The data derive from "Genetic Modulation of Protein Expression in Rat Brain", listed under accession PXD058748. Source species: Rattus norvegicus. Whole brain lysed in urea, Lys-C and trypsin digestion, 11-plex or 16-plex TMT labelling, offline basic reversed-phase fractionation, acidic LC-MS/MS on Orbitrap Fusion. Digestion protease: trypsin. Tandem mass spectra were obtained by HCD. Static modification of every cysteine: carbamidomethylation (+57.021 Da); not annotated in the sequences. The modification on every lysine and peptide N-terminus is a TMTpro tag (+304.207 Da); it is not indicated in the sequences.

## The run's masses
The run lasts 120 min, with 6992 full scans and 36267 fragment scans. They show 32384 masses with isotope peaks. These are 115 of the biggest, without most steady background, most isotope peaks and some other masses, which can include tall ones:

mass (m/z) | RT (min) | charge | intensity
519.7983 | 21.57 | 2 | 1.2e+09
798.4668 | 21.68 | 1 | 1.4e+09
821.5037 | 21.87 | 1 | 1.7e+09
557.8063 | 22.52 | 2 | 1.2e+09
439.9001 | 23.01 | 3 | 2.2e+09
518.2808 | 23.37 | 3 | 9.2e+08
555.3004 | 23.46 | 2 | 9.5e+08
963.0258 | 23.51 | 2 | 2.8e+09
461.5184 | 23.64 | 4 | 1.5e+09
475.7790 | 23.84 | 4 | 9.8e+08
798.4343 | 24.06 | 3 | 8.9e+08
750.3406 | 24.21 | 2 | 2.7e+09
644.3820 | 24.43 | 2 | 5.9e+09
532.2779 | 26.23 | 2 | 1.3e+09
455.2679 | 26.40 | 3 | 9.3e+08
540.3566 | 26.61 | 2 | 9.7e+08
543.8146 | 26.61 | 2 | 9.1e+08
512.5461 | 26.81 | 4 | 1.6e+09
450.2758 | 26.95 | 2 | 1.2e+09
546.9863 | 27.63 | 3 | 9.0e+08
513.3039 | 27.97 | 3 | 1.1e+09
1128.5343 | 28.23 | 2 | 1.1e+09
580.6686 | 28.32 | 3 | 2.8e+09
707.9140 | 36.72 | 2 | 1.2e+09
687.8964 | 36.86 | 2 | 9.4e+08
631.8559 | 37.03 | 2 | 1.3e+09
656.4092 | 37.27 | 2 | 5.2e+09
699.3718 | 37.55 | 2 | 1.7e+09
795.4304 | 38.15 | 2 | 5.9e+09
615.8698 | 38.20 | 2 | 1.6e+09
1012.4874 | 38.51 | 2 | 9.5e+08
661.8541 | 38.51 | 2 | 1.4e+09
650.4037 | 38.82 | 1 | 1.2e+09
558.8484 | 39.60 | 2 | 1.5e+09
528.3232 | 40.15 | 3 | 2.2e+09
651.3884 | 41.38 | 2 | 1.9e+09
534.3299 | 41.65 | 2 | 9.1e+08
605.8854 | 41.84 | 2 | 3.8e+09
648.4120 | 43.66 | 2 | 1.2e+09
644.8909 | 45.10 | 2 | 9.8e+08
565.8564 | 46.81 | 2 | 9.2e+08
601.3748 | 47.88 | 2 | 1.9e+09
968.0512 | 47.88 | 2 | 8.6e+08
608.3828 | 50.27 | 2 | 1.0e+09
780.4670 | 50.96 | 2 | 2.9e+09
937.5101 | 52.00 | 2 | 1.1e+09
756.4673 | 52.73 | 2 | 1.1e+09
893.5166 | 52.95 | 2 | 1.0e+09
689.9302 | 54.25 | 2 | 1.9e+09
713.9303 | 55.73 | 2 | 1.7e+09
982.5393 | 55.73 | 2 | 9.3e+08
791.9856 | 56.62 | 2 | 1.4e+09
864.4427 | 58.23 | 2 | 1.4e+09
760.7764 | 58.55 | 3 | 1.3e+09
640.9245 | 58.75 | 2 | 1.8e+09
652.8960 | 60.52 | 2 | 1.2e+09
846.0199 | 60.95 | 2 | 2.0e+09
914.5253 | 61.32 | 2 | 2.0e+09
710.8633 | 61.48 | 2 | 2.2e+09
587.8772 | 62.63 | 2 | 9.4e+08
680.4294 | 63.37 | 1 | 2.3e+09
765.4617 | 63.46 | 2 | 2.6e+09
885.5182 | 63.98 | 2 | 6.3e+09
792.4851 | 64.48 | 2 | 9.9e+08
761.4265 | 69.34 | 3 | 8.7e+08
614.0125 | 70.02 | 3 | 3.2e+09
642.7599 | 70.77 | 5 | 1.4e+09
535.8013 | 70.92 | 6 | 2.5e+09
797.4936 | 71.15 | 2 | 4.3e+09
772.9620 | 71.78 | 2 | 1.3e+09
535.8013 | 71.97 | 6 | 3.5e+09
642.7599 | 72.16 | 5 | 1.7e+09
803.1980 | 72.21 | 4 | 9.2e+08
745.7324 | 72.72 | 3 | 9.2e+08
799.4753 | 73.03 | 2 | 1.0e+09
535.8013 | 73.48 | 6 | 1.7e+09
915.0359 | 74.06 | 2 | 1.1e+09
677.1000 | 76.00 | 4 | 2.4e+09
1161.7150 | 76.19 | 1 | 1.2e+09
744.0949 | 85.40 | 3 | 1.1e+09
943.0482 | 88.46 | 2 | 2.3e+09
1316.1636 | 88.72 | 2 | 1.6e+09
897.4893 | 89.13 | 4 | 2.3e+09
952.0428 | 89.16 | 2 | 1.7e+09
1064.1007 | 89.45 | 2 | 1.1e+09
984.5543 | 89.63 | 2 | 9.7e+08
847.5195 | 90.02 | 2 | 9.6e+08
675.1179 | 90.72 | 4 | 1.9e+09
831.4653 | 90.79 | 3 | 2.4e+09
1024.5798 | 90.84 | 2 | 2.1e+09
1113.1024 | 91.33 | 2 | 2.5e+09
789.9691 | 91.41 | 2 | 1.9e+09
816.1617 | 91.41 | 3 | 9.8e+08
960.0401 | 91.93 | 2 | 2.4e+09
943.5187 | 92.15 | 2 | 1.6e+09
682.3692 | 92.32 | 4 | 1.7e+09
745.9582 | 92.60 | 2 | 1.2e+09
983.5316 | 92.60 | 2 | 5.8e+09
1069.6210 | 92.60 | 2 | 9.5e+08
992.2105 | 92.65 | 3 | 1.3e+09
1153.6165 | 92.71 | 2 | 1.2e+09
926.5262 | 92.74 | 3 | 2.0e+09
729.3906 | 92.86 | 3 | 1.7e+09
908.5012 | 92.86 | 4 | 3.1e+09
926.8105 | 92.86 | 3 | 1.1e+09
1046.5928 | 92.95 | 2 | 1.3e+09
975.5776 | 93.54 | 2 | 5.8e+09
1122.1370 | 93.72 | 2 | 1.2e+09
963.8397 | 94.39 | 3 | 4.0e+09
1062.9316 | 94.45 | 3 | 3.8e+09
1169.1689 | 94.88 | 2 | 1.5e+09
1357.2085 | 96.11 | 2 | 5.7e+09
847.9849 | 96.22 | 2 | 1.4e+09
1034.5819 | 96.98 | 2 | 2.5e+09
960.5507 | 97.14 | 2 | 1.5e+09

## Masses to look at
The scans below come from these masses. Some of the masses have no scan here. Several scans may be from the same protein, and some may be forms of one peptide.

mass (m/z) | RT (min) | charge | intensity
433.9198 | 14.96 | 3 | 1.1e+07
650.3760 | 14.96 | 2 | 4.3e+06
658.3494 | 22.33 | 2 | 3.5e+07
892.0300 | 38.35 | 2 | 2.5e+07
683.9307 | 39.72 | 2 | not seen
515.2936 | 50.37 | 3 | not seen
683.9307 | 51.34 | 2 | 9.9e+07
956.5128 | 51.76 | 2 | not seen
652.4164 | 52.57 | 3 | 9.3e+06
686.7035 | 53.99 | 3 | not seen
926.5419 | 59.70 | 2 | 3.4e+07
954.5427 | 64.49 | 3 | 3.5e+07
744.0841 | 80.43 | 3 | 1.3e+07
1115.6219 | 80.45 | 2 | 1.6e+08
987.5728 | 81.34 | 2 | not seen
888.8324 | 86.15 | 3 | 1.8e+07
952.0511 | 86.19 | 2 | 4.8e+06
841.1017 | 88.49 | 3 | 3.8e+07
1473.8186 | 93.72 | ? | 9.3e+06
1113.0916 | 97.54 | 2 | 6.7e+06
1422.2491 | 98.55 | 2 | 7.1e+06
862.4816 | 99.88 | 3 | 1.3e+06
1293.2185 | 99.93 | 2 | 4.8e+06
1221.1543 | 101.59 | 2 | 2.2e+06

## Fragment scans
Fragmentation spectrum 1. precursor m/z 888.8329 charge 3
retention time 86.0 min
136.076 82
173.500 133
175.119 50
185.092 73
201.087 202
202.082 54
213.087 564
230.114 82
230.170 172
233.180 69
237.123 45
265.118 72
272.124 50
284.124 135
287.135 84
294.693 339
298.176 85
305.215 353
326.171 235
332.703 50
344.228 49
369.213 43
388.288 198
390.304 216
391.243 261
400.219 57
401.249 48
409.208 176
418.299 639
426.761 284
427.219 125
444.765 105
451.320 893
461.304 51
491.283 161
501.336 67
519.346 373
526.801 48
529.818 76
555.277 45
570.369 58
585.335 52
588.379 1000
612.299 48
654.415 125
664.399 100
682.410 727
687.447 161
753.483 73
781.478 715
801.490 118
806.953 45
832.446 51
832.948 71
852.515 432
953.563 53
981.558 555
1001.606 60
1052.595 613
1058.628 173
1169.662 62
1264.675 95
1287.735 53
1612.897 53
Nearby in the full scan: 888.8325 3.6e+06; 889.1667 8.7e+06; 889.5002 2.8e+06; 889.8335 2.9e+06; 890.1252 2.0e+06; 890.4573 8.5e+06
Annotation: 136.076 = Y immonium, 185.092 = int PD-CO, 201.087 = int AE, 202.082 = int SN, 213.087 = int PD, 230.114 = int TQ, 237.123 = int TY-CO, 265.118 = int TY, 272.124 = int AEA, 284.124 = int APD, 287.135 = int TQG, 294.693 = y2^2, 305.215 = cleaved tag, 326.171 = int PDL, 344.228 = y3^2, 390.304 = a1, 400.219 = int LTQG, 401.249 = y4^2, 418.299 = b1, 427.219 = int PDLT, 444.765 = y5^2, 451.320 = y1, 501.336 = b2-H2O, 519.346 = b2, 529.818 = y7^2, 555.277 = int PDLTQ, 570.369 = y2-H2O, 585.335 = y8-NH3^2, 588.379 = y2, 612.299 = int PDLTQG, 654.415 = a3, 664.399 = b3-H2O, 682.410 = b3, 687.447 = y3, 753.483 = a4, 781.478 = b4, 801.490 = y4, 806.953 = y12^2, 852.515 = b5, 953.563 = a6, 981.558 = b6, 1001.606 = y6, 1052.595 = b7, 1058.628 = y7, 1169.662 = y8-NH3, 1264.675 = b9, 1287.735 = y9, 1612.897 = y12
Sequence: LTYVAEAPDLTQGLSNVHK
Confidence in the match: 99%
Close rivals: none close

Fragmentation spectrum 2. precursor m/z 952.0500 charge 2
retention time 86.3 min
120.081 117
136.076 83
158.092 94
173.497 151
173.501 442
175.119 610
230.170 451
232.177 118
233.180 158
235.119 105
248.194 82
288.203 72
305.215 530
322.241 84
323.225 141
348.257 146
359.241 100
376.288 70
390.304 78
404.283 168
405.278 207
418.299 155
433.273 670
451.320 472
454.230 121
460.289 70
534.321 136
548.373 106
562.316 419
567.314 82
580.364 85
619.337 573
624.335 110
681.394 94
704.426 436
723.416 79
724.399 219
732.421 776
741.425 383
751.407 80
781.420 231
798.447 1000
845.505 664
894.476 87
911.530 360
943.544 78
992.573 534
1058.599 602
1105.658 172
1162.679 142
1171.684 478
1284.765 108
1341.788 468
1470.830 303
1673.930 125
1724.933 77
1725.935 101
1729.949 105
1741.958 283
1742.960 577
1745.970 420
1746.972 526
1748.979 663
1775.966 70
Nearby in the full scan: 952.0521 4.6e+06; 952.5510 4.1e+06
Annotation: 120.081 = F immonium, 158.092 = y1-NH3, 175.119 = y1, 288.203 = y2, 305.215 = cleaved tag, 359.241 = y3, 405.278 = a1, 433.273 = b1, 454.230 = int PPSTA, 460.289 = y4, 534.321 = a2, 562.316 = b2, 567.314 = int PPSTAI, 619.337 = b3, 704.426 = a4, 723.416 = y7-H2O, 724.399 = y7-NH3, 732.421 = b4, 741.425 = y7, 781.420 = y8-NH3, 798.447 = y8, 845.505 = b5, 911.530 = y9, 943.544 = p-NH3^2, 992.573 = b6, 1058.599 = y10, 1105.658 = b7, 1162.679 = b8, 1171.684 = y11, 1284.765 = y12, 1341.788 = y13, 1470.830 = y14
Sequence: QEGIIFIGPPSTAIR
Confidence in the match: 99%
Close rivals: none close

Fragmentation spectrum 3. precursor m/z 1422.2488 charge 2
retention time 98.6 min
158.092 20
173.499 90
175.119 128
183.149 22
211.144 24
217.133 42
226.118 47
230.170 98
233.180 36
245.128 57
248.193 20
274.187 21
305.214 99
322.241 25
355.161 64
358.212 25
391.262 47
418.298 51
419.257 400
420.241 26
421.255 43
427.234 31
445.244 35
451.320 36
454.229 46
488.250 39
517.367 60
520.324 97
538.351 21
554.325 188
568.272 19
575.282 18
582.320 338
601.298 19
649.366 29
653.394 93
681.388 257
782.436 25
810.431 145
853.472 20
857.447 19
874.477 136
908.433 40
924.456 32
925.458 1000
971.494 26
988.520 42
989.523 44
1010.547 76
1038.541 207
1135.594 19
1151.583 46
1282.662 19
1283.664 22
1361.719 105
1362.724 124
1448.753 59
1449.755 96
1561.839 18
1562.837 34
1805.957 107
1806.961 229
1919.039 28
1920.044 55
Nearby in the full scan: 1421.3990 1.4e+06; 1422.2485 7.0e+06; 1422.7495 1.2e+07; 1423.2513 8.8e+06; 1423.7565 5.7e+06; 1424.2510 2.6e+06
Annotation: 158.092 = y1-NH3, 175.119 = y1, 183.149 = int IP-CO, 211.144 = int IP, 217.133 = int PF-CO, 226.118 = int PQ, 245.128 = int PF, 274.187 = y2, 305.214 = cleaved tag, 355.161 = int PQE, 358.212 = int IPF, 391.262 = a1, 419.257 = b1, 421.255 = y3, 445.244 = int PFLS, 454.229 = int PQEV, 488.250 = int PIYN, 520.324 = y4, 554.325 = a2, 582.320 = b2, 601.298 = int PQEVF, 649.366 = y5, 653.394 = a3, 681.388 = b3, 782.436 = a4, 810.431 = b4, 857.447 = y7-NH3, 874.477 = y7, 908.433 = b5-NH3, 925.458 = b5, 971.494 = y8-NH3, 988.520 = y8, 989.523 = y8+i, 1010.547 = a6, 1038.541 = b6, 1135.594 = b7, 1151.583 = y9, 1282.662 = b8, 1283.664 = b8+i, 1361.719 = y11, 1362.724 = y11+i, 1448.753 = y12, 1449.755 = y12+i, 1561.839 = y13, 1562.837 = y13+i, 1805.957 = y15, 1806.961 = y15+i, 1919.039 = y16, 1920.044 = y16+i
Sequence: NYVEDIPFLSPIYNPQEVFVR
Confidence in the match: 99%
Close rivals: none close

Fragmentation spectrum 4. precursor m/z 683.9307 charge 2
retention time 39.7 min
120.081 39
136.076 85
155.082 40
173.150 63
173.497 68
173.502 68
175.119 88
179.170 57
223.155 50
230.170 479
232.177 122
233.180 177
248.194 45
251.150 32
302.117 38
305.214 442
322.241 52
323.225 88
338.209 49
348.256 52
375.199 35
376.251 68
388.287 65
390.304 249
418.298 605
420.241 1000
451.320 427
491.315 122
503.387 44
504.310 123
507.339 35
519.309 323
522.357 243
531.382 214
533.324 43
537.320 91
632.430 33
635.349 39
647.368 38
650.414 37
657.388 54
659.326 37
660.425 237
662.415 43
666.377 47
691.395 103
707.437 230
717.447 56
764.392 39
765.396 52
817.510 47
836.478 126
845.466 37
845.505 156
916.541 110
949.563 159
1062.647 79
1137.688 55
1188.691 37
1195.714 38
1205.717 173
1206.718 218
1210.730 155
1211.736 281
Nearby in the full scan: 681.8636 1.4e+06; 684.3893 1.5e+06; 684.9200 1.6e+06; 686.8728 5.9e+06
Annotation: 305.214 = cleaved tag, 390.304 = a1, 418.298 = b1, 451.320 = y1, 503.387 = a2, 522.357 = y2, 531.382 = b2, 632.430 = a3, 660.425 = b3, 707.437 = y4, 817.510 = a5, 836.478 = y5, 845.505 = b5, 916.541 = b6, 949.563 = y6
Sequence: ILENAAK
Confidence in the match: 95%
Close rivals: none close

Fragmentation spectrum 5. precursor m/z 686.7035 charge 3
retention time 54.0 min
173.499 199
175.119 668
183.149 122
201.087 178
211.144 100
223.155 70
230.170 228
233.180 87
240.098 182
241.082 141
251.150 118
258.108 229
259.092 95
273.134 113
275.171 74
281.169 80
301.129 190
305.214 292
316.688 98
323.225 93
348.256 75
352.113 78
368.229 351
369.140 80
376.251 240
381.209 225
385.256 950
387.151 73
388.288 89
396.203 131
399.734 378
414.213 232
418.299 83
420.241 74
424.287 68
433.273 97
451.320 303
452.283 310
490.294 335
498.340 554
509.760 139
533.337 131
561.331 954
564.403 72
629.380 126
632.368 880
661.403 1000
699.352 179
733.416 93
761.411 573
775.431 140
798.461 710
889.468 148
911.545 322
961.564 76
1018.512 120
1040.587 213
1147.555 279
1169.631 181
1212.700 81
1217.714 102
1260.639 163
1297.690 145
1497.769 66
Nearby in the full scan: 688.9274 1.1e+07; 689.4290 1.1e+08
Annotation: 175.119 = y1, 183.149 = int IP-CO, 201.087 = int AE, 211.144 = int IP, 223.155 = int LH-CO, 240.098 = int EQ-H2O, 241.082 = int EE-H2O, 251.150 = int LH, 258.108 = int EQ, 259.092 = int EE, 273.134 = int HY-CO, 301.129 = int HY, 305.214 = cleaved tag, 348.256 = a1, 368.229 = y3-NH3, 369.140 = int EQE-H2O, 376.251 = b1, 385.256 = y3, 387.151 = int EQE, 399.734 = y6^2, 414.213 = int LHY, 433.273 = b2, 490.294 = b3, 498.340 = y4, 533.337 = a4, 561.331 = b4, 632.368 = b5, 661.403 = y5, 699.352 = b11^2, 733.416 = a6, 761.411 = b6, 798.461 = y6, 889.468 = b7, 911.545 = y7, 1018.512 = b8, 1040.587 = y8, 1147.555 = b9, 1169.631 = y9, 1260.639 = b10, 1297.690 = y10, 1497.769 = y12
Sequence: AGGAAEQEELHYIPIR
Confidence in the match: 99%
Close rivals: none close

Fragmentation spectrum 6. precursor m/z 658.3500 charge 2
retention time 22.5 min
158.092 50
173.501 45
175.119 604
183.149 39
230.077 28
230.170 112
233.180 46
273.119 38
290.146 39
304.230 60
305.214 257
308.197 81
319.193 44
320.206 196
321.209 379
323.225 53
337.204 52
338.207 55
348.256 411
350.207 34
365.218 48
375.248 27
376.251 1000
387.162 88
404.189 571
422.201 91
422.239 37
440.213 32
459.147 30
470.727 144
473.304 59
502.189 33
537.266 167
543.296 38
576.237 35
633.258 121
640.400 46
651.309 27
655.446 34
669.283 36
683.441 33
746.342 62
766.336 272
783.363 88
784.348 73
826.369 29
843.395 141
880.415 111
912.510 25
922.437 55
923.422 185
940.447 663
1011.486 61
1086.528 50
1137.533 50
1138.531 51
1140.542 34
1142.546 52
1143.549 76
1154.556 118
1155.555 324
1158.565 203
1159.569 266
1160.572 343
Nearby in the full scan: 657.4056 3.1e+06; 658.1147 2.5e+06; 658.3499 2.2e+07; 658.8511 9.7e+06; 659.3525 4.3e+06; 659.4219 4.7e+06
Annotation: 158.092 = y1-NH3, 175.119 = y1, 230.077 = int DN, 273.119 = y2-NH3, 290.146 = y2, 305.214 = cleaved tag, 308.197 = int PPL, 348.256 = a1, 365.218 = int PPLG, 376.251 = b1, 387.162 = y3-NH3, 404.189 = y3, 422.201 = y8^2, 422.239 = int PPLGG, 440.213 = int PLGGD, 470.727 = y9^2, 473.304 = b2, 502.189 = y4-NH3, 537.266 = int PPLGGD, 576.237 = y5, 633.258 = y6, 655.446 = a4, 683.441 = b4, 746.342 = y7, 826.369 = y8-NH3, 843.395 = y8, 912.510 = b7, 922.437 = y9-H2O, 923.422 = y9-NH3, 940.447 = y9
Sequence: APPLGGDNDR
Confidence in the match: 99%
Close rivals: none close

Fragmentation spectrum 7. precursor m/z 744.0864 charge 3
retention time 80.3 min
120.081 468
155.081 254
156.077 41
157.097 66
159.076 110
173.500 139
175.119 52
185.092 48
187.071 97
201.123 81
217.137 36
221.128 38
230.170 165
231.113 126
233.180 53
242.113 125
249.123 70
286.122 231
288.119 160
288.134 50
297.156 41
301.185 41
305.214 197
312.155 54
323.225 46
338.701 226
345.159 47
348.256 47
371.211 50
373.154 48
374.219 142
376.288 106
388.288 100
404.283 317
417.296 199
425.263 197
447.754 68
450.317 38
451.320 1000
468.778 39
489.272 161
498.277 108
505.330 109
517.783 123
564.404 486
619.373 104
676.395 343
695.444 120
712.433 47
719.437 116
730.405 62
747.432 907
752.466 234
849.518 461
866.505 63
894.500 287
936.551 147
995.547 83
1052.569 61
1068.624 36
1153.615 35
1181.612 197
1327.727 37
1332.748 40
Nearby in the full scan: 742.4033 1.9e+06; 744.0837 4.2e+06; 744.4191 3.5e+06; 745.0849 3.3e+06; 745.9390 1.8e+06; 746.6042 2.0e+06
Annotation: 120.081 = F immonium, 155.081 = int PG, 157.097 = int SP-CO, 159.076 = int TG, 185.092 = int SP, 187.071 = int GE, 201.123 = int IS, 221.128 = int FT-CO, 231.113 = int FT-H2O, 242.113 = int SPG, 249.123 = int FT, 286.122 = int PGM, 288.119 = int TGE, 305.214 = cleaved tag, 373.154 = int SPGM, 376.288 = a1, 404.283 = b1, 425.263 = y5^2, 451.320 = y1, 468.778 = y6^2, 505.330 = b2, 564.404 = y2, 619.373 = b3, 676.395 = b4, 695.444 = y3, 719.437 = a5, 730.405 = b5-NH3, 747.432 = b5, 752.466 = y4, 849.518 = y5, 866.505 = a6, 894.500 = b6, 936.551 = y6, 995.547 = b7, 1052.569 = b8, 1153.615 = a9, 1181.612 = b9
Sequence: VTNGAFTGEISPGMIK
Confidence in the match: 99%
Close rivals: none close

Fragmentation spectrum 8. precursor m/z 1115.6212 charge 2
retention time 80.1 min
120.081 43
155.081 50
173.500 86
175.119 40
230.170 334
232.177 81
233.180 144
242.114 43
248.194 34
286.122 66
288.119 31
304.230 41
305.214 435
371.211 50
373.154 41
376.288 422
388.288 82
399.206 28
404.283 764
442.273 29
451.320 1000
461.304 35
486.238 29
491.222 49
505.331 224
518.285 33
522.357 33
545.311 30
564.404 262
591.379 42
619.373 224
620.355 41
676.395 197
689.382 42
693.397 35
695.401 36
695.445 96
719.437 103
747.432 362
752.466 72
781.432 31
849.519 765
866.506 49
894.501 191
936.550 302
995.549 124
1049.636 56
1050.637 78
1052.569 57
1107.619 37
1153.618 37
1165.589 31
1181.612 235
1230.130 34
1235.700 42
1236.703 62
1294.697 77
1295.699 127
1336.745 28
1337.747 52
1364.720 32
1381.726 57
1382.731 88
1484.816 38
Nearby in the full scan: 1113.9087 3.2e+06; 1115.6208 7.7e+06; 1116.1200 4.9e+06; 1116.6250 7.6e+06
The same neutral mass as scan 7, in a different charge state and at about the same time. Recurring here: scan 7's b8, b9, y1, y2, y3, y4, y5 and y6.
Annotation: 120.081 = F immonium, 155.081 = int PG, 242.114 = int SPG, 286.122 = int PGM, 288.119 = int TGE, 305.214 = cleaved tag, 373.154 = int SPGM, 376.288 = a1, 399.206 = int PGMI, 404.283 = b1, 451.320 = y1, 505.331 = b2, 564.404 = y2, 591.379 = a3, 619.373 = b3, 676.395 = b4, 695.445 = y3, 719.437 = a5, 747.432 = b5, 752.466 = y4, 849.519 = y5, 866.506 = a6, 894.501 = b6, 936.550 = y6, 995.549 = b7, 1049.636 = y7, 1052.569 = b8, 1153.618 = a9, 1181.612 = b9, 1235.700 = y9, 1236.703 = y9+i, 1294.697 = b10, 1336.745 = y10, 1381.726 = b11, 1382.731 = b11+i
Sequence: VTNGAFTGEISPGMIK
Confidence in the match: 99%
Close rivals: none close

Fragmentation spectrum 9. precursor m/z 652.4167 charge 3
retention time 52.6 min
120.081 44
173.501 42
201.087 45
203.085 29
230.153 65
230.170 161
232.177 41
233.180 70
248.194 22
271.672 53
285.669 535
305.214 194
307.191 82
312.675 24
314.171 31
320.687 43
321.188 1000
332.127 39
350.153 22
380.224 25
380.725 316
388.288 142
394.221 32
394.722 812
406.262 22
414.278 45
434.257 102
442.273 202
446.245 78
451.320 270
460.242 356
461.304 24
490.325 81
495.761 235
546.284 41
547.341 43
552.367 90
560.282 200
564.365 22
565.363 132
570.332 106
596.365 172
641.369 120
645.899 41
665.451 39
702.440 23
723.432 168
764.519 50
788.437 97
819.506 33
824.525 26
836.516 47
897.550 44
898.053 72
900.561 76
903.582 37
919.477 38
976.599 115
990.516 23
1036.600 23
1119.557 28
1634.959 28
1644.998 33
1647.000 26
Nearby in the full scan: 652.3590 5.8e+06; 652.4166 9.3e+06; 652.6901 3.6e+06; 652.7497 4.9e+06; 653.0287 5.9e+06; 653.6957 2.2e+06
Annotation: 305.214 = cleaved tag, 406.262 = a1, 434.257 = b1, 451.320 = y1, 490.325 = b3^2, 547.341 = b2, 552.367 = y2, 596.365 = b5^2, 645.899 = b6^2, 665.451 = y3, 702.440 = b7^2, 764.519 = y4, 976.599 = y6
Sequence: ELKPDVITK
Confidence in the match: 90%
Close rivals: none close
Looks chimeric with: HQAFMAELASNK, 3+, precursor 652.36. Ions: 565.363 = y2, 570.332 = b2, 641.369 = b3, 723.432 = y4, 788.437 = b4, 836.516 = y5, 919.477 = b5, 990.516 = b6, 1036.600 = y7, 1119.557 = b7

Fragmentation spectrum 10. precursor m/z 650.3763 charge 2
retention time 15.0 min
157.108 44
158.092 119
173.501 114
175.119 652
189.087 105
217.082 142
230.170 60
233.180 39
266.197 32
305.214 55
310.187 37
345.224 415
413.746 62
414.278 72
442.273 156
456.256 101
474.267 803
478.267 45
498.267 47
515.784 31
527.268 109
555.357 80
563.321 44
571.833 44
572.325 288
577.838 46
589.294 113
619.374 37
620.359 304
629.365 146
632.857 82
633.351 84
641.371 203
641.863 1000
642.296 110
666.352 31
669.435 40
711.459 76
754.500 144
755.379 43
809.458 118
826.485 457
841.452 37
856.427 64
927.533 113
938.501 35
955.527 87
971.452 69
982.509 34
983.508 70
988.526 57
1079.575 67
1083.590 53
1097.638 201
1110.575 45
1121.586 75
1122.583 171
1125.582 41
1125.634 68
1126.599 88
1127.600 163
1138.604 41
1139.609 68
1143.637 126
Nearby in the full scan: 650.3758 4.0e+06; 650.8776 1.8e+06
Annotation: 157.108 = y1-H2O, 158.092 = y1-NH3, 175.119 = y1, 305.214 = cleaved tag, 345.224 = y3, 413.746 = b4^2, 414.278 = a1, 442.273 = b1, 456.256 = y4-H2O, 474.267 = y4, 478.267 = b5^2, 498.267 = b6-NH3^2, 555.357 = b2, 563.321 = b7^2, 589.294 = y5, 641.371 = p-H2O^2, 641.863 = p-NH3^2, 711.459 = b3, 809.458 = b4-NH3, 826.485 = b4, 841.452 = y7-NH3, 927.533 = a5, 938.501 = b5-NH3, 955.527 = b5, 1097.638 = a7, 1125.634 = b7
Sequence: HLRDEGLR
Confidence in the match: 99%
Close rivals: none close

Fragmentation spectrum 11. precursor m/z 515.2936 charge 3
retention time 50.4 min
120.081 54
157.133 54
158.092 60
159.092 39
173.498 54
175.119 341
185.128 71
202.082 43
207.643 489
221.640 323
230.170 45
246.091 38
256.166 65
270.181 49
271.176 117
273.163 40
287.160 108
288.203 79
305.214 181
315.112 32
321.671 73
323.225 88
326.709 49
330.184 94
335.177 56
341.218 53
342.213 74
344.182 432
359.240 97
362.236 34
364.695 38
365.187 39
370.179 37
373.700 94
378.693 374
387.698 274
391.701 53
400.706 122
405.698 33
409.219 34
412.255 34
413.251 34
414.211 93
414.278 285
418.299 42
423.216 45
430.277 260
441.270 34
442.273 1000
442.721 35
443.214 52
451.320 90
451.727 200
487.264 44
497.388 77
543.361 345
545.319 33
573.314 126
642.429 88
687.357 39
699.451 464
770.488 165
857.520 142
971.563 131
Annotation: 157.133 = int LA-CO, 158.092 = y1-NH3, 175.119 = y1, 185.128 = int LA, 202.082 = int NS, 221.640 = b1^2, 246.091 = int MN, 256.166 = int LAA, 270.181 = int GVL, 271.176 = y2-NH3, 287.160 = b2^2, 288.203 = y2, 305.214 = cleaved tag, 335.177 = b3-H2O^2, 341.218 = int AGVL, 342.213 = y3-NH3, 344.182 = b3^2, 359.240 = y3, 378.693 = b4-H2O^2, 387.698 = b4^2, 413.251 = y4-NH3, 414.211 = b5-H2O^2, 414.278 = a1, 423.216 = b5^2, 430.277 = y4, 442.273 = b1, 442.721 = b6-H2O^2, 443.214 = b6-NH3^2, 451.727 = b6^2, 543.361 = y5, 545.319 = a2, 573.314 = b2, 642.429 = y6, 687.357 = b3, 699.451 = y7, 770.488 = y8, 857.520 = y9, 971.563 = y10
Sequence: HMNSAGVLAALR
Confidence in the match: 99%
Close rivals: none close

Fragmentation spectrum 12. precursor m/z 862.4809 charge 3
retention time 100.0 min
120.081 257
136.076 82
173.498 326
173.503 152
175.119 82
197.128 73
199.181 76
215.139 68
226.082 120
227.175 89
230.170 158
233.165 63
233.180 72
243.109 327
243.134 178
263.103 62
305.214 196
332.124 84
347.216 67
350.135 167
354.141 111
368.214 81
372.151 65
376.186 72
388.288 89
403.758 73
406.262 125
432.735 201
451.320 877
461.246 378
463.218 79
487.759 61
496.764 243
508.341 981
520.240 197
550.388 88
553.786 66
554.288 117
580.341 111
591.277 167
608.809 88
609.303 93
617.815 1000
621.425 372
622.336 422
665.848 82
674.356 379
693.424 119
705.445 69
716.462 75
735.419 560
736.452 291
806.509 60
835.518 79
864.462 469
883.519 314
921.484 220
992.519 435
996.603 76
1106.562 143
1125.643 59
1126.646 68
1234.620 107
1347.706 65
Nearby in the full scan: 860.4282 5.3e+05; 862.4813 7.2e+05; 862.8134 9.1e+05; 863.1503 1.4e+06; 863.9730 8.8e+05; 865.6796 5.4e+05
Annotation: 120.081 = F immonium, 199.181 = int LL-CO, 215.139 = int EI-CO, 227.175 = int LL, 243.109 = int NQ, 243.134 = int EI, 263.103 = int FD, 305.214 = cleaved tag, 372.151 = int EGAN, 376.186 = int LFD, 406.262 = b1, 451.320 = y1, 508.341 = y2, 621.425 = y3, 622.336 = b3, 735.419 = b4, 736.452 = y4, 864.462 = b5, 883.519 = y5, 921.484 = b6, 992.519 = b7, 996.603 = y6, 1106.562 = b8, 1125.643 = y7, 1126.646 = y7+i, 1234.620 = b9, 1347.706 = b10
Sequence: TSEIEGANQLLELFDLGK
Confidence in the match: 99%
Close rivals: none close

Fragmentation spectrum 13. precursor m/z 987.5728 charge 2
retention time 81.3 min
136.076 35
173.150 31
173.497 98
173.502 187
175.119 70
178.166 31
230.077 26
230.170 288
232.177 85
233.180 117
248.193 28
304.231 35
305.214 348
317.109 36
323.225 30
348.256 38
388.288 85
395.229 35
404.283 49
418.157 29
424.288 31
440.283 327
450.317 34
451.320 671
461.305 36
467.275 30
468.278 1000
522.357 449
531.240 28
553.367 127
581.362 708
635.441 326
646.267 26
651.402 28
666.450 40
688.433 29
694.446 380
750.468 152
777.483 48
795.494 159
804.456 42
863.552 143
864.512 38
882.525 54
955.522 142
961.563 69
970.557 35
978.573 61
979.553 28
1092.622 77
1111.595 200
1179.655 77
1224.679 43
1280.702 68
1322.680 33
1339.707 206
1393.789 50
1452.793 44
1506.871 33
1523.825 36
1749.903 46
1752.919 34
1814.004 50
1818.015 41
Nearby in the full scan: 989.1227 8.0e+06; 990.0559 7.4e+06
Annotation: 136.076 = Y immonium, 230.077 = int ND, 305.214 = cleaved tag, 317.109 = int SND, 418.157 = int TSND, 440.283 = a1, 451.320 = y1, 468.278 = b1, 522.357 = y2, 553.367 = a2, 581.362 = b2, 635.441 = y3, 666.450 = a3, 694.446 = b3, 750.468 = y4, 777.483 = b4-H2O, 795.494 = b4, 863.552 = y5, 864.512 = b5-H2O, 882.525 = b5, 978.573 = y6, 1092.622 = y7, 1111.595 = b7, 1179.655 = y8, 1224.679 = b8, 1280.702 = y9, 1322.680 = b9-NH3, 1339.707 = b9, 1393.789 = y10, 1452.793 = b10, 1506.871 = y11, 1523.825 = b11
Sequence: YILTSNDIDIAK
Confidence in the match: 99%
Close rivals: none close

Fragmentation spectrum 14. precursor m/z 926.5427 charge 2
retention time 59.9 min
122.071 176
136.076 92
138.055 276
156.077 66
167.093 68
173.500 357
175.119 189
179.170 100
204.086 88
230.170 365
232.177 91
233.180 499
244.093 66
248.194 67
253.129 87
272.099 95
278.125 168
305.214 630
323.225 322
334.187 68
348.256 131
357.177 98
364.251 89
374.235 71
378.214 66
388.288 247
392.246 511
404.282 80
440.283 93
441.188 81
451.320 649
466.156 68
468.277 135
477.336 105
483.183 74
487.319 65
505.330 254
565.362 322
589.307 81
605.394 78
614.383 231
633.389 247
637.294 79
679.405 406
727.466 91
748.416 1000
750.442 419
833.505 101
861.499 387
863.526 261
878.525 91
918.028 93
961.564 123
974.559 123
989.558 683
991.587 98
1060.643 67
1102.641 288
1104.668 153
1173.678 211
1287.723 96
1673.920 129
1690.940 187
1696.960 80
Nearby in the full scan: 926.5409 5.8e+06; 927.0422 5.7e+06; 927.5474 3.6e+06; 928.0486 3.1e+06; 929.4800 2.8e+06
Annotation: 244.093 = int QD, 305.214 = cleaved tag, 357.177 = int LQD, 364.251 = a1, 392.246 = b1, 451.320 = y1, 477.336 = a2, 487.319 = b2-H2O, 505.330 = b2, 565.362 = y2, 605.394 = a3, 633.389 = b3, 679.405 = y3, 748.416 = b4, 750.442 = y4, 833.505 = a5, 861.499 = b5, 863.526 = y5, 918.028 = p-NH3^2, 961.564 = a6, 974.559 = y6-NH3, 989.558 = b6, 991.587 = y6, 1102.641 = b7, 1104.668 = y7, 1173.678 = b8, 1287.723 = b9
Sequence: SLQDLQLANNK
Confidence in the match: 99%
Close rivals: none close

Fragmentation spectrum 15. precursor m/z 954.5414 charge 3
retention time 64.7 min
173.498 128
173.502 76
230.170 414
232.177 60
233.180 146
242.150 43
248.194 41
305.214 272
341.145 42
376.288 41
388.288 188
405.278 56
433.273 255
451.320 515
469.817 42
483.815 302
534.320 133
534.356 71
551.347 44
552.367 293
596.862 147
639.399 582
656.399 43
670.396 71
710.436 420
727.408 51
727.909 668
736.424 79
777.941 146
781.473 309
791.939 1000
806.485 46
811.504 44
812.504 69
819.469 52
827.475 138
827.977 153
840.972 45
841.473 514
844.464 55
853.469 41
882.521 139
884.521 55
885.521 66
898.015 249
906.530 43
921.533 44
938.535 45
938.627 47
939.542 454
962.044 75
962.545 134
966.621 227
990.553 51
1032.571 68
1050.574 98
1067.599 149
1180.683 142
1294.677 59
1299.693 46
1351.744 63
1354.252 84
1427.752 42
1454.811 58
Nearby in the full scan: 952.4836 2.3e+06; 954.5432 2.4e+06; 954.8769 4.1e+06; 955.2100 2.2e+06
Annotation: 242.150 = int LQ, 305.214 = cleaved tag, 405.278 = a1, 433.273 = b1, 451.320 = y1, 483.815 = b3^2, 534.320 = b2, 534.356 = y2-H2O, 552.367 = y2, 596.862 = b5^2, 639.399 = y3, 670.396 = b6^2, 710.436 = y4, 727.909 = b7^2, 781.473 = y5, 791.939 = b8^2, 841.473 = b9^2, 882.521 = y6, 898.015 = b10^2, 921.533 = y7-H2O, 938.627 = a3, 939.542 = y7, 962.044 = b11^2, 962.545 = b11^2+i, 966.621 = b3, 990.553 = b12^2, 1032.571 = b13-NH3^2, 1050.574 = y8-NH3, 1067.599 = y8, 1180.683 = y9, 1454.811 = b7
Sequence: QTKPEFDQVLQGTAASTK
Confidence in the match: 99%
Close rivals: none close

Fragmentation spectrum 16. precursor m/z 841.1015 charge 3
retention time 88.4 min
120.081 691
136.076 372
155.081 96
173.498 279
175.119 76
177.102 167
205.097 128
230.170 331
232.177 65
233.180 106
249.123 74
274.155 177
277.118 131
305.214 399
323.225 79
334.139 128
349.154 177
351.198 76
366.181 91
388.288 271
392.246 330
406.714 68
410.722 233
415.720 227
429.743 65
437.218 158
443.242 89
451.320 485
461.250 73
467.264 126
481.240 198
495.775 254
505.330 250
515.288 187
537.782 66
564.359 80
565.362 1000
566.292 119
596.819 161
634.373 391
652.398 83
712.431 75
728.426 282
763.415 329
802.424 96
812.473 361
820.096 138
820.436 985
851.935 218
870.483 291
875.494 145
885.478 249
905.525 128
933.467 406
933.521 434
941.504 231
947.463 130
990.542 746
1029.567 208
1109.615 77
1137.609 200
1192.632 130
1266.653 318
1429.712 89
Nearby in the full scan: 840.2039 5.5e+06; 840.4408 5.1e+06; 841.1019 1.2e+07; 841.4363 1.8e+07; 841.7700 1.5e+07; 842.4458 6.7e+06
Annotation: 120.081 = F immonium, 136.076 = Y immonium, 305.214 = cleaved tag, 334.139 = int EFG, 351.198 = b4^2, 406.714 = b5-H2O^2, 415.720 = b5^2, 451.320 = y1, 481.240 = b6^2, 537.782 = b7^2, 565.362 = y3, 566.292 = b8^2, 712.431 = y4
Sequence: TAHSEMIGYWTVEFGGK
Confidence in the match: 55%
Close rivals: anything else (prob. 45%)

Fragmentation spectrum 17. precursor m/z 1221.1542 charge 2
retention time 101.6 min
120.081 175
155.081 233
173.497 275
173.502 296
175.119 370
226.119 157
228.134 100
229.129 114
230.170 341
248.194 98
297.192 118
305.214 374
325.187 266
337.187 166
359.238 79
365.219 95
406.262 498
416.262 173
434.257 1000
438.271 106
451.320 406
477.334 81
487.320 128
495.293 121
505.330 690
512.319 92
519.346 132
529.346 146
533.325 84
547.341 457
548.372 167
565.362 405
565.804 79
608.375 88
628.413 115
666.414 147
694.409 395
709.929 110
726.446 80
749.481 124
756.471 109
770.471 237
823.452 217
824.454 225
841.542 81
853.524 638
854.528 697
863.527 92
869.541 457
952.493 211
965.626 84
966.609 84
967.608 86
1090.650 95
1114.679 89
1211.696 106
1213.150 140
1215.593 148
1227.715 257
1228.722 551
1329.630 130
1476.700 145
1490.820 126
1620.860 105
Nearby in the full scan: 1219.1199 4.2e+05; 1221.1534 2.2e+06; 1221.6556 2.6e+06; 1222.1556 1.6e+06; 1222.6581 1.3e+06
Annotation: 120.081 = F immonium, 175.119 = y1, 226.119 = int PGA, 228.134 = int GAV, 229.129 = y2-NH3, 305.214 = cleaved tag, 325.187 = int PGAV, 359.238 = y3, 406.262 = a1, 416.262 = y4, 434.257 = b1, 438.271 = int PGAVI, 495.293 = int PGAVIG, 512.319 = y5-NH3, 519.346 = a2, 529.346 = y5, 547.341 = b2, 628.413 = y6, 666.414 = a3, 694.409 = b3, 756.471 = y8, 823.452 = b4, 824.454 = b4+i, 853.524 = y9, 854.528 = y9+i, 952.493 = b5, 966.609 = y10, 967.608 = y10+i, 1227.715 = y12
Sequence: ELFEEFDNFLPGAVIGIAR
Confidence in the match: 99%
Close rivals: none close

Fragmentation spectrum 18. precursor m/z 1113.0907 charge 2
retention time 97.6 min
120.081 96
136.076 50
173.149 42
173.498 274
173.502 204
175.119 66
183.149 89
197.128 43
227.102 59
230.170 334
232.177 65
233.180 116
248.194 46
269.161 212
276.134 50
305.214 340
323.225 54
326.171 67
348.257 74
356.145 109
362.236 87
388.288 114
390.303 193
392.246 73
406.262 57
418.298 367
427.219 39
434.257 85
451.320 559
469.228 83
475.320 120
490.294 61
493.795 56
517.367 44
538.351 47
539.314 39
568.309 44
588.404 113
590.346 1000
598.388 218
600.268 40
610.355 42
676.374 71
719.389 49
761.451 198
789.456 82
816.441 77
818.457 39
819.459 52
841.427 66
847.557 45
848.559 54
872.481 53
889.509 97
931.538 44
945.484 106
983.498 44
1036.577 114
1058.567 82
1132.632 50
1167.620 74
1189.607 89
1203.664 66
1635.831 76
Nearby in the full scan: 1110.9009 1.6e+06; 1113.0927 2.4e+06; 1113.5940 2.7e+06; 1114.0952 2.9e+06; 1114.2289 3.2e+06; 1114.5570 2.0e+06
Annotation: 120.081 = F immonium, 136.076 = Y immonium, 227.102 = int PE, 276.134 = int FQ, 305.214 = cleaved tag, 356.145 = int PEE, 390.303 = a1, 418.298 = b1, 451.320 = y1, 469.228 = int PEEL, 475.320 = b2, 590.346 = b3, 598.388 = y2, 600.268 = int PEELM, 761.451 = y3, 816.441 = b5, 872.481 = y4-NH3, 889.509 = y4, 945.484 = b6, 1036.577 = y5, 1058.567 = b7, 1167.620 = y6, 1189.607 = b8, 1635.831 = y10
Sequence: LGDPEELMFQYFK
Confidence in the match: 99%
Close rivals: none close

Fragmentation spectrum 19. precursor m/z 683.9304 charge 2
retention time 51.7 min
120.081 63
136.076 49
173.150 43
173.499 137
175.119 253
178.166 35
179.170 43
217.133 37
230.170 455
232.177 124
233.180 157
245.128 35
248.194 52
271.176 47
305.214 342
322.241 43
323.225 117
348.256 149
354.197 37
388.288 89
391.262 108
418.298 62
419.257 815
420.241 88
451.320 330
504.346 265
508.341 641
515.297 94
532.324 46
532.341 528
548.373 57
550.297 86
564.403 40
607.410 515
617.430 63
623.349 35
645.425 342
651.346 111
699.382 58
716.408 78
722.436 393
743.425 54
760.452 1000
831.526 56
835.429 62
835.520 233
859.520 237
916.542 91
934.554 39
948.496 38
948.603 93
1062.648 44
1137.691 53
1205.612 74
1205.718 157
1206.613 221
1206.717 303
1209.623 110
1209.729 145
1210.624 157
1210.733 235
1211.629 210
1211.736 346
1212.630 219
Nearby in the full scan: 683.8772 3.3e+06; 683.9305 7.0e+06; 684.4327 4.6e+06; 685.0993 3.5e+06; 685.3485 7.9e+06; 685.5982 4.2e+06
Annotation: 305.214 = cleaved tag, 391.262 = a1, 419.257 = b1, 451.320 = y1, 504.346 = a2, 508.341 = y2, 532.341 = b2, 607.410 = y3, 617.430 = a3, 645.425 = b3, 722.436 = y4, 743.425 = b4-NH3, 760.452 = b4, 831.526 = a5, 835.520 = y5, 859.520 = b5, 916.542 = b6, 948.603 = y6
Sequence: NIIDVGK
Confidence in the match: 99%
Close rivals: none close

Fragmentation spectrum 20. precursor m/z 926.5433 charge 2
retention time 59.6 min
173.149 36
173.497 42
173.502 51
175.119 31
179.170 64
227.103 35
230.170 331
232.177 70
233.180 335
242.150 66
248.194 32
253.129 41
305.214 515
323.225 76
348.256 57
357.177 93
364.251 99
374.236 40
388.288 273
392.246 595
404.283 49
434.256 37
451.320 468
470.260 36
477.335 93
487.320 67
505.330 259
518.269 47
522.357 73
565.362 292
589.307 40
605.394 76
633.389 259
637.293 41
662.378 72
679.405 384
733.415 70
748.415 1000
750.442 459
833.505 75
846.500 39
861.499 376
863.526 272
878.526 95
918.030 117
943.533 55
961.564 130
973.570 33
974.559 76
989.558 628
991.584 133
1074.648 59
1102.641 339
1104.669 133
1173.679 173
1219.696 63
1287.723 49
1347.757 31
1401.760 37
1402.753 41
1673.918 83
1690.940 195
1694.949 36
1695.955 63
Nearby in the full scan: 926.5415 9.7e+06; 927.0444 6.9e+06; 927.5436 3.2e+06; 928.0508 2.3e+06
The same precursor as scan 14 and at about the same time. Shared peaks include scan 14's b9, y1, y2, y3, y4, y5, y6 and y7.
Annotation: 242.150 = int LQ, 305.214 = cleaved tag, 357.177 = int LQD, 364.251 = a1, 392.246 = b1, 451.320 = y1, 470.260 = int LQDL, 477.335 = a2, 487.320 = b2-H2O, 505.330 = b2, 565.362 = y2, 605.394 = a3, 633.389 = b3, 662.378 = y3-NH3, 679.405 = y3, 733.415 = y4-NH3, 748.415 = b4, 750.442 = y4, 833.505 = a5, 846.500 = y5-NH3, 861.499 = b5, 863.526 = y5, 918.030 = p-NH3^2, 961.564 = a6, 974.559 = y6-NH3, 989.558 = b6, 991.584 = y6, 1074.648 = a7, 1102.641 = b7, 1104.669 = y7, 1173.679 = b8, 1219.696 = y8, 1287.723 = b9, 1347.757 = y9, 1401.760 = b10, 1402.753 = b10+i
Sequence: SLQDLQLANNK
Confidence in the match: 99%
Close rivals: none close

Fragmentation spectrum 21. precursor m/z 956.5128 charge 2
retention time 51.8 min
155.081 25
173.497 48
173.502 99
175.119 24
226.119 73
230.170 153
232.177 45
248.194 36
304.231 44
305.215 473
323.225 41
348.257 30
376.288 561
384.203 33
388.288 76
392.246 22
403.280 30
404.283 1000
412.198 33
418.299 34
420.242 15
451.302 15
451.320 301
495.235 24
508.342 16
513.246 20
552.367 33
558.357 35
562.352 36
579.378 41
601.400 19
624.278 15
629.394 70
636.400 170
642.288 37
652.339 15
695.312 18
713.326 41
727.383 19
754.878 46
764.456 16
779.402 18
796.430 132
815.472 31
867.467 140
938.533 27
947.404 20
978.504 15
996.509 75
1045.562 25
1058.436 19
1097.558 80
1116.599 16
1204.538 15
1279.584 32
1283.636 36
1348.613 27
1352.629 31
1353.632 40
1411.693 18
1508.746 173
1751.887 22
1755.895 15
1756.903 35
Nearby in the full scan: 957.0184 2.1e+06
Annotation: 155.081 = int PG, 226.119 = int PGA, 305.215 = cleaved tag, 376.288 = a1, 404.283 = b1, 412.198 = int PGAW, 451.320 = y1, 513.246 = int PGAWT, 558.357 = b3, 562.352 = y2-NH3, 579.378 = y2, 601.400 = a4, 629.394 = b4, 636.400 = y3, 642.288 = int PGAWTE, 754.878 = y11^2, 779.402 = y4-NH3, 796.430 = y4, 815.472 = b5, 867.467 = y5, 978.504 = y6-H2O, 996.509 = y6, 1045.562 = b7, 1097.558 = y7, 1116.599 = b8, 1283.636 = y8, 1411.693 = y10, 1508.746 = y11
Sequence: VPGAWTEACGQK
Confidence in the match: 99%
Close rivals: none close

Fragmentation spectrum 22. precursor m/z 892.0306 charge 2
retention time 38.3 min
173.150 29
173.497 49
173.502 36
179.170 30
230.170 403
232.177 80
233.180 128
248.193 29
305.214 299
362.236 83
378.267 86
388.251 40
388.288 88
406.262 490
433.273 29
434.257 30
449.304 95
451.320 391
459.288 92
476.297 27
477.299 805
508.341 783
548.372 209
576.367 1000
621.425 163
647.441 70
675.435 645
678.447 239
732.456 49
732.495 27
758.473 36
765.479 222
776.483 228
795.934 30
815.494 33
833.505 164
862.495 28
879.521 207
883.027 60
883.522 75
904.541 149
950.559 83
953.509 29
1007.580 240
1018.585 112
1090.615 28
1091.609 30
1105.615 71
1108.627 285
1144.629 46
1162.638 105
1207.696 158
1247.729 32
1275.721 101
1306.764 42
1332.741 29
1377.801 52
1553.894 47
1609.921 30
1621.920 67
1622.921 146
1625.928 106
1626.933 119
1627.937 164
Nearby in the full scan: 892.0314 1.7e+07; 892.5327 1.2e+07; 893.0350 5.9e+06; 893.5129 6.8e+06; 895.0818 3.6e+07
Annotation: 305.214 = cleaved tag, 378.267 = a1, 406.262 = b1, 449.304 = a2, 451.320 = y1, 459.288 = b2-H2O, 477.299 = b2, 508.341 = y2, 548.372 = a3, 576.367 = b3, 621.425 = y3, 647.441 = a4, 675.435 = b4, 678.447 = y4, 758.473 = b5-H2O, 765.479 = y5, 776.483 = b5, 815.494 = b6-H2O, 833.505 = b6, 862.495 = y6-NH3, 879.521 = y6, 883.027 = p-H2O^2, 883.522 = p-NH3^2, 904.541 = b7, 950.559 = y7, 1007.580 = y8, 1018.585 = b8, 1090.615 = y9-H2O, 1091.609 = y9-NH3, 1105.615 = b9, 1108.627 = y9, 1144.629 = b10-H2O, 1162.638 = b10, 1207.696 = y10, 1247.729 = a11, 1275.721 = b11, 1306.764 = y11, 1332.741 = b12, 1377.801 = y12
Sequence: TAVVTGANSGIGK
Confidence in the match: 99%
Close rivals: none close

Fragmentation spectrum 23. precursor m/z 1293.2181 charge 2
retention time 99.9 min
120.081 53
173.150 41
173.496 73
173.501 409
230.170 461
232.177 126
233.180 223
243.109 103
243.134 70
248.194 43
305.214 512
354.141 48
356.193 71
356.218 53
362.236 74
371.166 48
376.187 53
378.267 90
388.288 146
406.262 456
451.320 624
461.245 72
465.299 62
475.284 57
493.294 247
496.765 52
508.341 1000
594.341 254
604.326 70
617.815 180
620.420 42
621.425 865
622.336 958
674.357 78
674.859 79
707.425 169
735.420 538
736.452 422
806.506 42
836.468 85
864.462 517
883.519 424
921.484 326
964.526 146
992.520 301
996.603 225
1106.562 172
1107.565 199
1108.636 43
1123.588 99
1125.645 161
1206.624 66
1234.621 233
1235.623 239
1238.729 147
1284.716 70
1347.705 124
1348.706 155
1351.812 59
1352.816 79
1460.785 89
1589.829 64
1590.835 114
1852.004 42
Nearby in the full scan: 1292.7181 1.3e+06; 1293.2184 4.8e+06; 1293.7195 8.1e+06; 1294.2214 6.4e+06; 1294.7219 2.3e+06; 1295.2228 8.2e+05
The same neutral mass as scan 12, in a different charge state and at about the same time. Shared peaks include that scan's b10, y1, y2, y3, y4, y5, y6 and y7.
Annotation: 120.081 = F immonium, 243.109 = int NQ, 243.134 = int EI, 305.214 = cleaved tag, 356.193 = int NQL, 356.218 = int LLE, 371.166 = int GANQ, 376.187 = int LFD, 378.267 = a1, 406.262 = b1, 451.320 = y1, 465.299 = a2, 475.284 = b2-H2O, 493.294 = b2, 508.341 = y2, 594.341 = a3, 604.326 = b3-H2O, 621.425 = y3, 622.336 = b3, 707.425 = a4, 735.420 = b4, 736.452 = y4, 836.468 = a5, 864.462 = b5, 883.519 = y5, 921.484 = b6, 964.526 = a7, 992.520 = b7, 996.603 = y6, 1106.562 = b8, 1107.565 = b8+i, 1125.645 = y7, 1206.624 = a9, 1234.621 = b9, 1235.623 = b9+i, 1238.729 = y8, 1284.716 = p-NH3^2, 1347.705 = b10, 1348.706 = b10+i, 1351.812 = y9, 1352.816 = y9+i, 1460.785 = b11, 1589.829 = b12, 1590.835 = b12+i
Sequence: TSEIEGANQLLELFDLGK
Confidence in the match: 99%
Close rivals: none close

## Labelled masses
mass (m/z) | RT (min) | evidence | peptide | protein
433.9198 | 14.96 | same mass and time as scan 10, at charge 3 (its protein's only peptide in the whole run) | HLRDEGLR | Vapa (rests on one peptide)
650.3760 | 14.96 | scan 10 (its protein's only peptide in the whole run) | HLRDEGLR | Vapa (rests on one peptide)
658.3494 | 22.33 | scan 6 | APPLGGDNDR | Nos1
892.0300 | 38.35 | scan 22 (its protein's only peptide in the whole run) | TAVVTGANSGIGK | Dhrs13 (rests on one peptide)
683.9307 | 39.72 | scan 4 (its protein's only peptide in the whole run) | ILENAAK | Orc6 (rests on one peptide)
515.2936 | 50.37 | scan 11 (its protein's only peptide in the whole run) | HMNSAGVLAALR | Bpnt1 (rests on one peptide)
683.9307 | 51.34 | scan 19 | NIIDVGK | Mdp1
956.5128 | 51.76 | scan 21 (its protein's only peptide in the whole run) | VPGAWTEACGQK | Aldh1l1 (rests on one peptide)
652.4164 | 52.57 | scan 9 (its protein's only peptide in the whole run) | ELKPDVITK | Srfbp1 (rests on one peptide)
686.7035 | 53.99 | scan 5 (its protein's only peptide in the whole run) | AGGAAEQEELHYIPIR | Nek9 (rests on one peptide)
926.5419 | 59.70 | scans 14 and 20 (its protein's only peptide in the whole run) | SLQDLQLANNK | Lum (rests on one peptide)
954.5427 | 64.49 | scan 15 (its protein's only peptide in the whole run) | QTKPEFDQVLQGTAASTK | Exoc7 (rests on one peptide)
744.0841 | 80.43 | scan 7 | VTNGAFTGEISPGMIK | Tpi1
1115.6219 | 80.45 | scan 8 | VTNGAFTGEISPGMIK | Tpi1
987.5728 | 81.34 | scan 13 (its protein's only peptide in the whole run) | YILTSNDIDIAK | Apod (rests on one peptide)
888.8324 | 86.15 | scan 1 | LTYVAEAPDLTQGLSNVHK | Nos1
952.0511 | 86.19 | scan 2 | QEGIIFIGPPSTAIR | Mccc1
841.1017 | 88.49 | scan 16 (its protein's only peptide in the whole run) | TAHSEMIGYWTVEFGGK (uncertain) | Nipsnap3b, if the peptide is right (rests on one peptide)
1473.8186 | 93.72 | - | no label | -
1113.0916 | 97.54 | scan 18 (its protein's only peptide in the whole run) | LGDPEELMFQYFK | Naa25 (rests on one peptide)
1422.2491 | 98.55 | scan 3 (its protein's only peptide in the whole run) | NYVEDIPFLSPIYNPQEVFVR | Acp6 (rests on one peptide)
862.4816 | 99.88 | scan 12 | TSEIEGANQLLELFDLGK | Mdp1
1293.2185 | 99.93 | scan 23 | TSEIEGANQLLELFDLGK | Mdp1
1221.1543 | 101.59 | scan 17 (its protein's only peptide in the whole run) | ELFEEFDNFLPGAVIGIAR | Xxylt1 (rests on one peptide)

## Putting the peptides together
- Scans 1 and 6: 2 peptides of Nitric oxide synthase 1 (Nos1, P29476). These scans cover residues 246-255 and 971-989 of its 1429 residues.
- Scans 12, 19 and 23: 2 peptides of Magnesium-dependent phosphatase 1 (Mdp1, D4A4U3). These scans cover residues 71-88 and 127-133 of its 236 residues.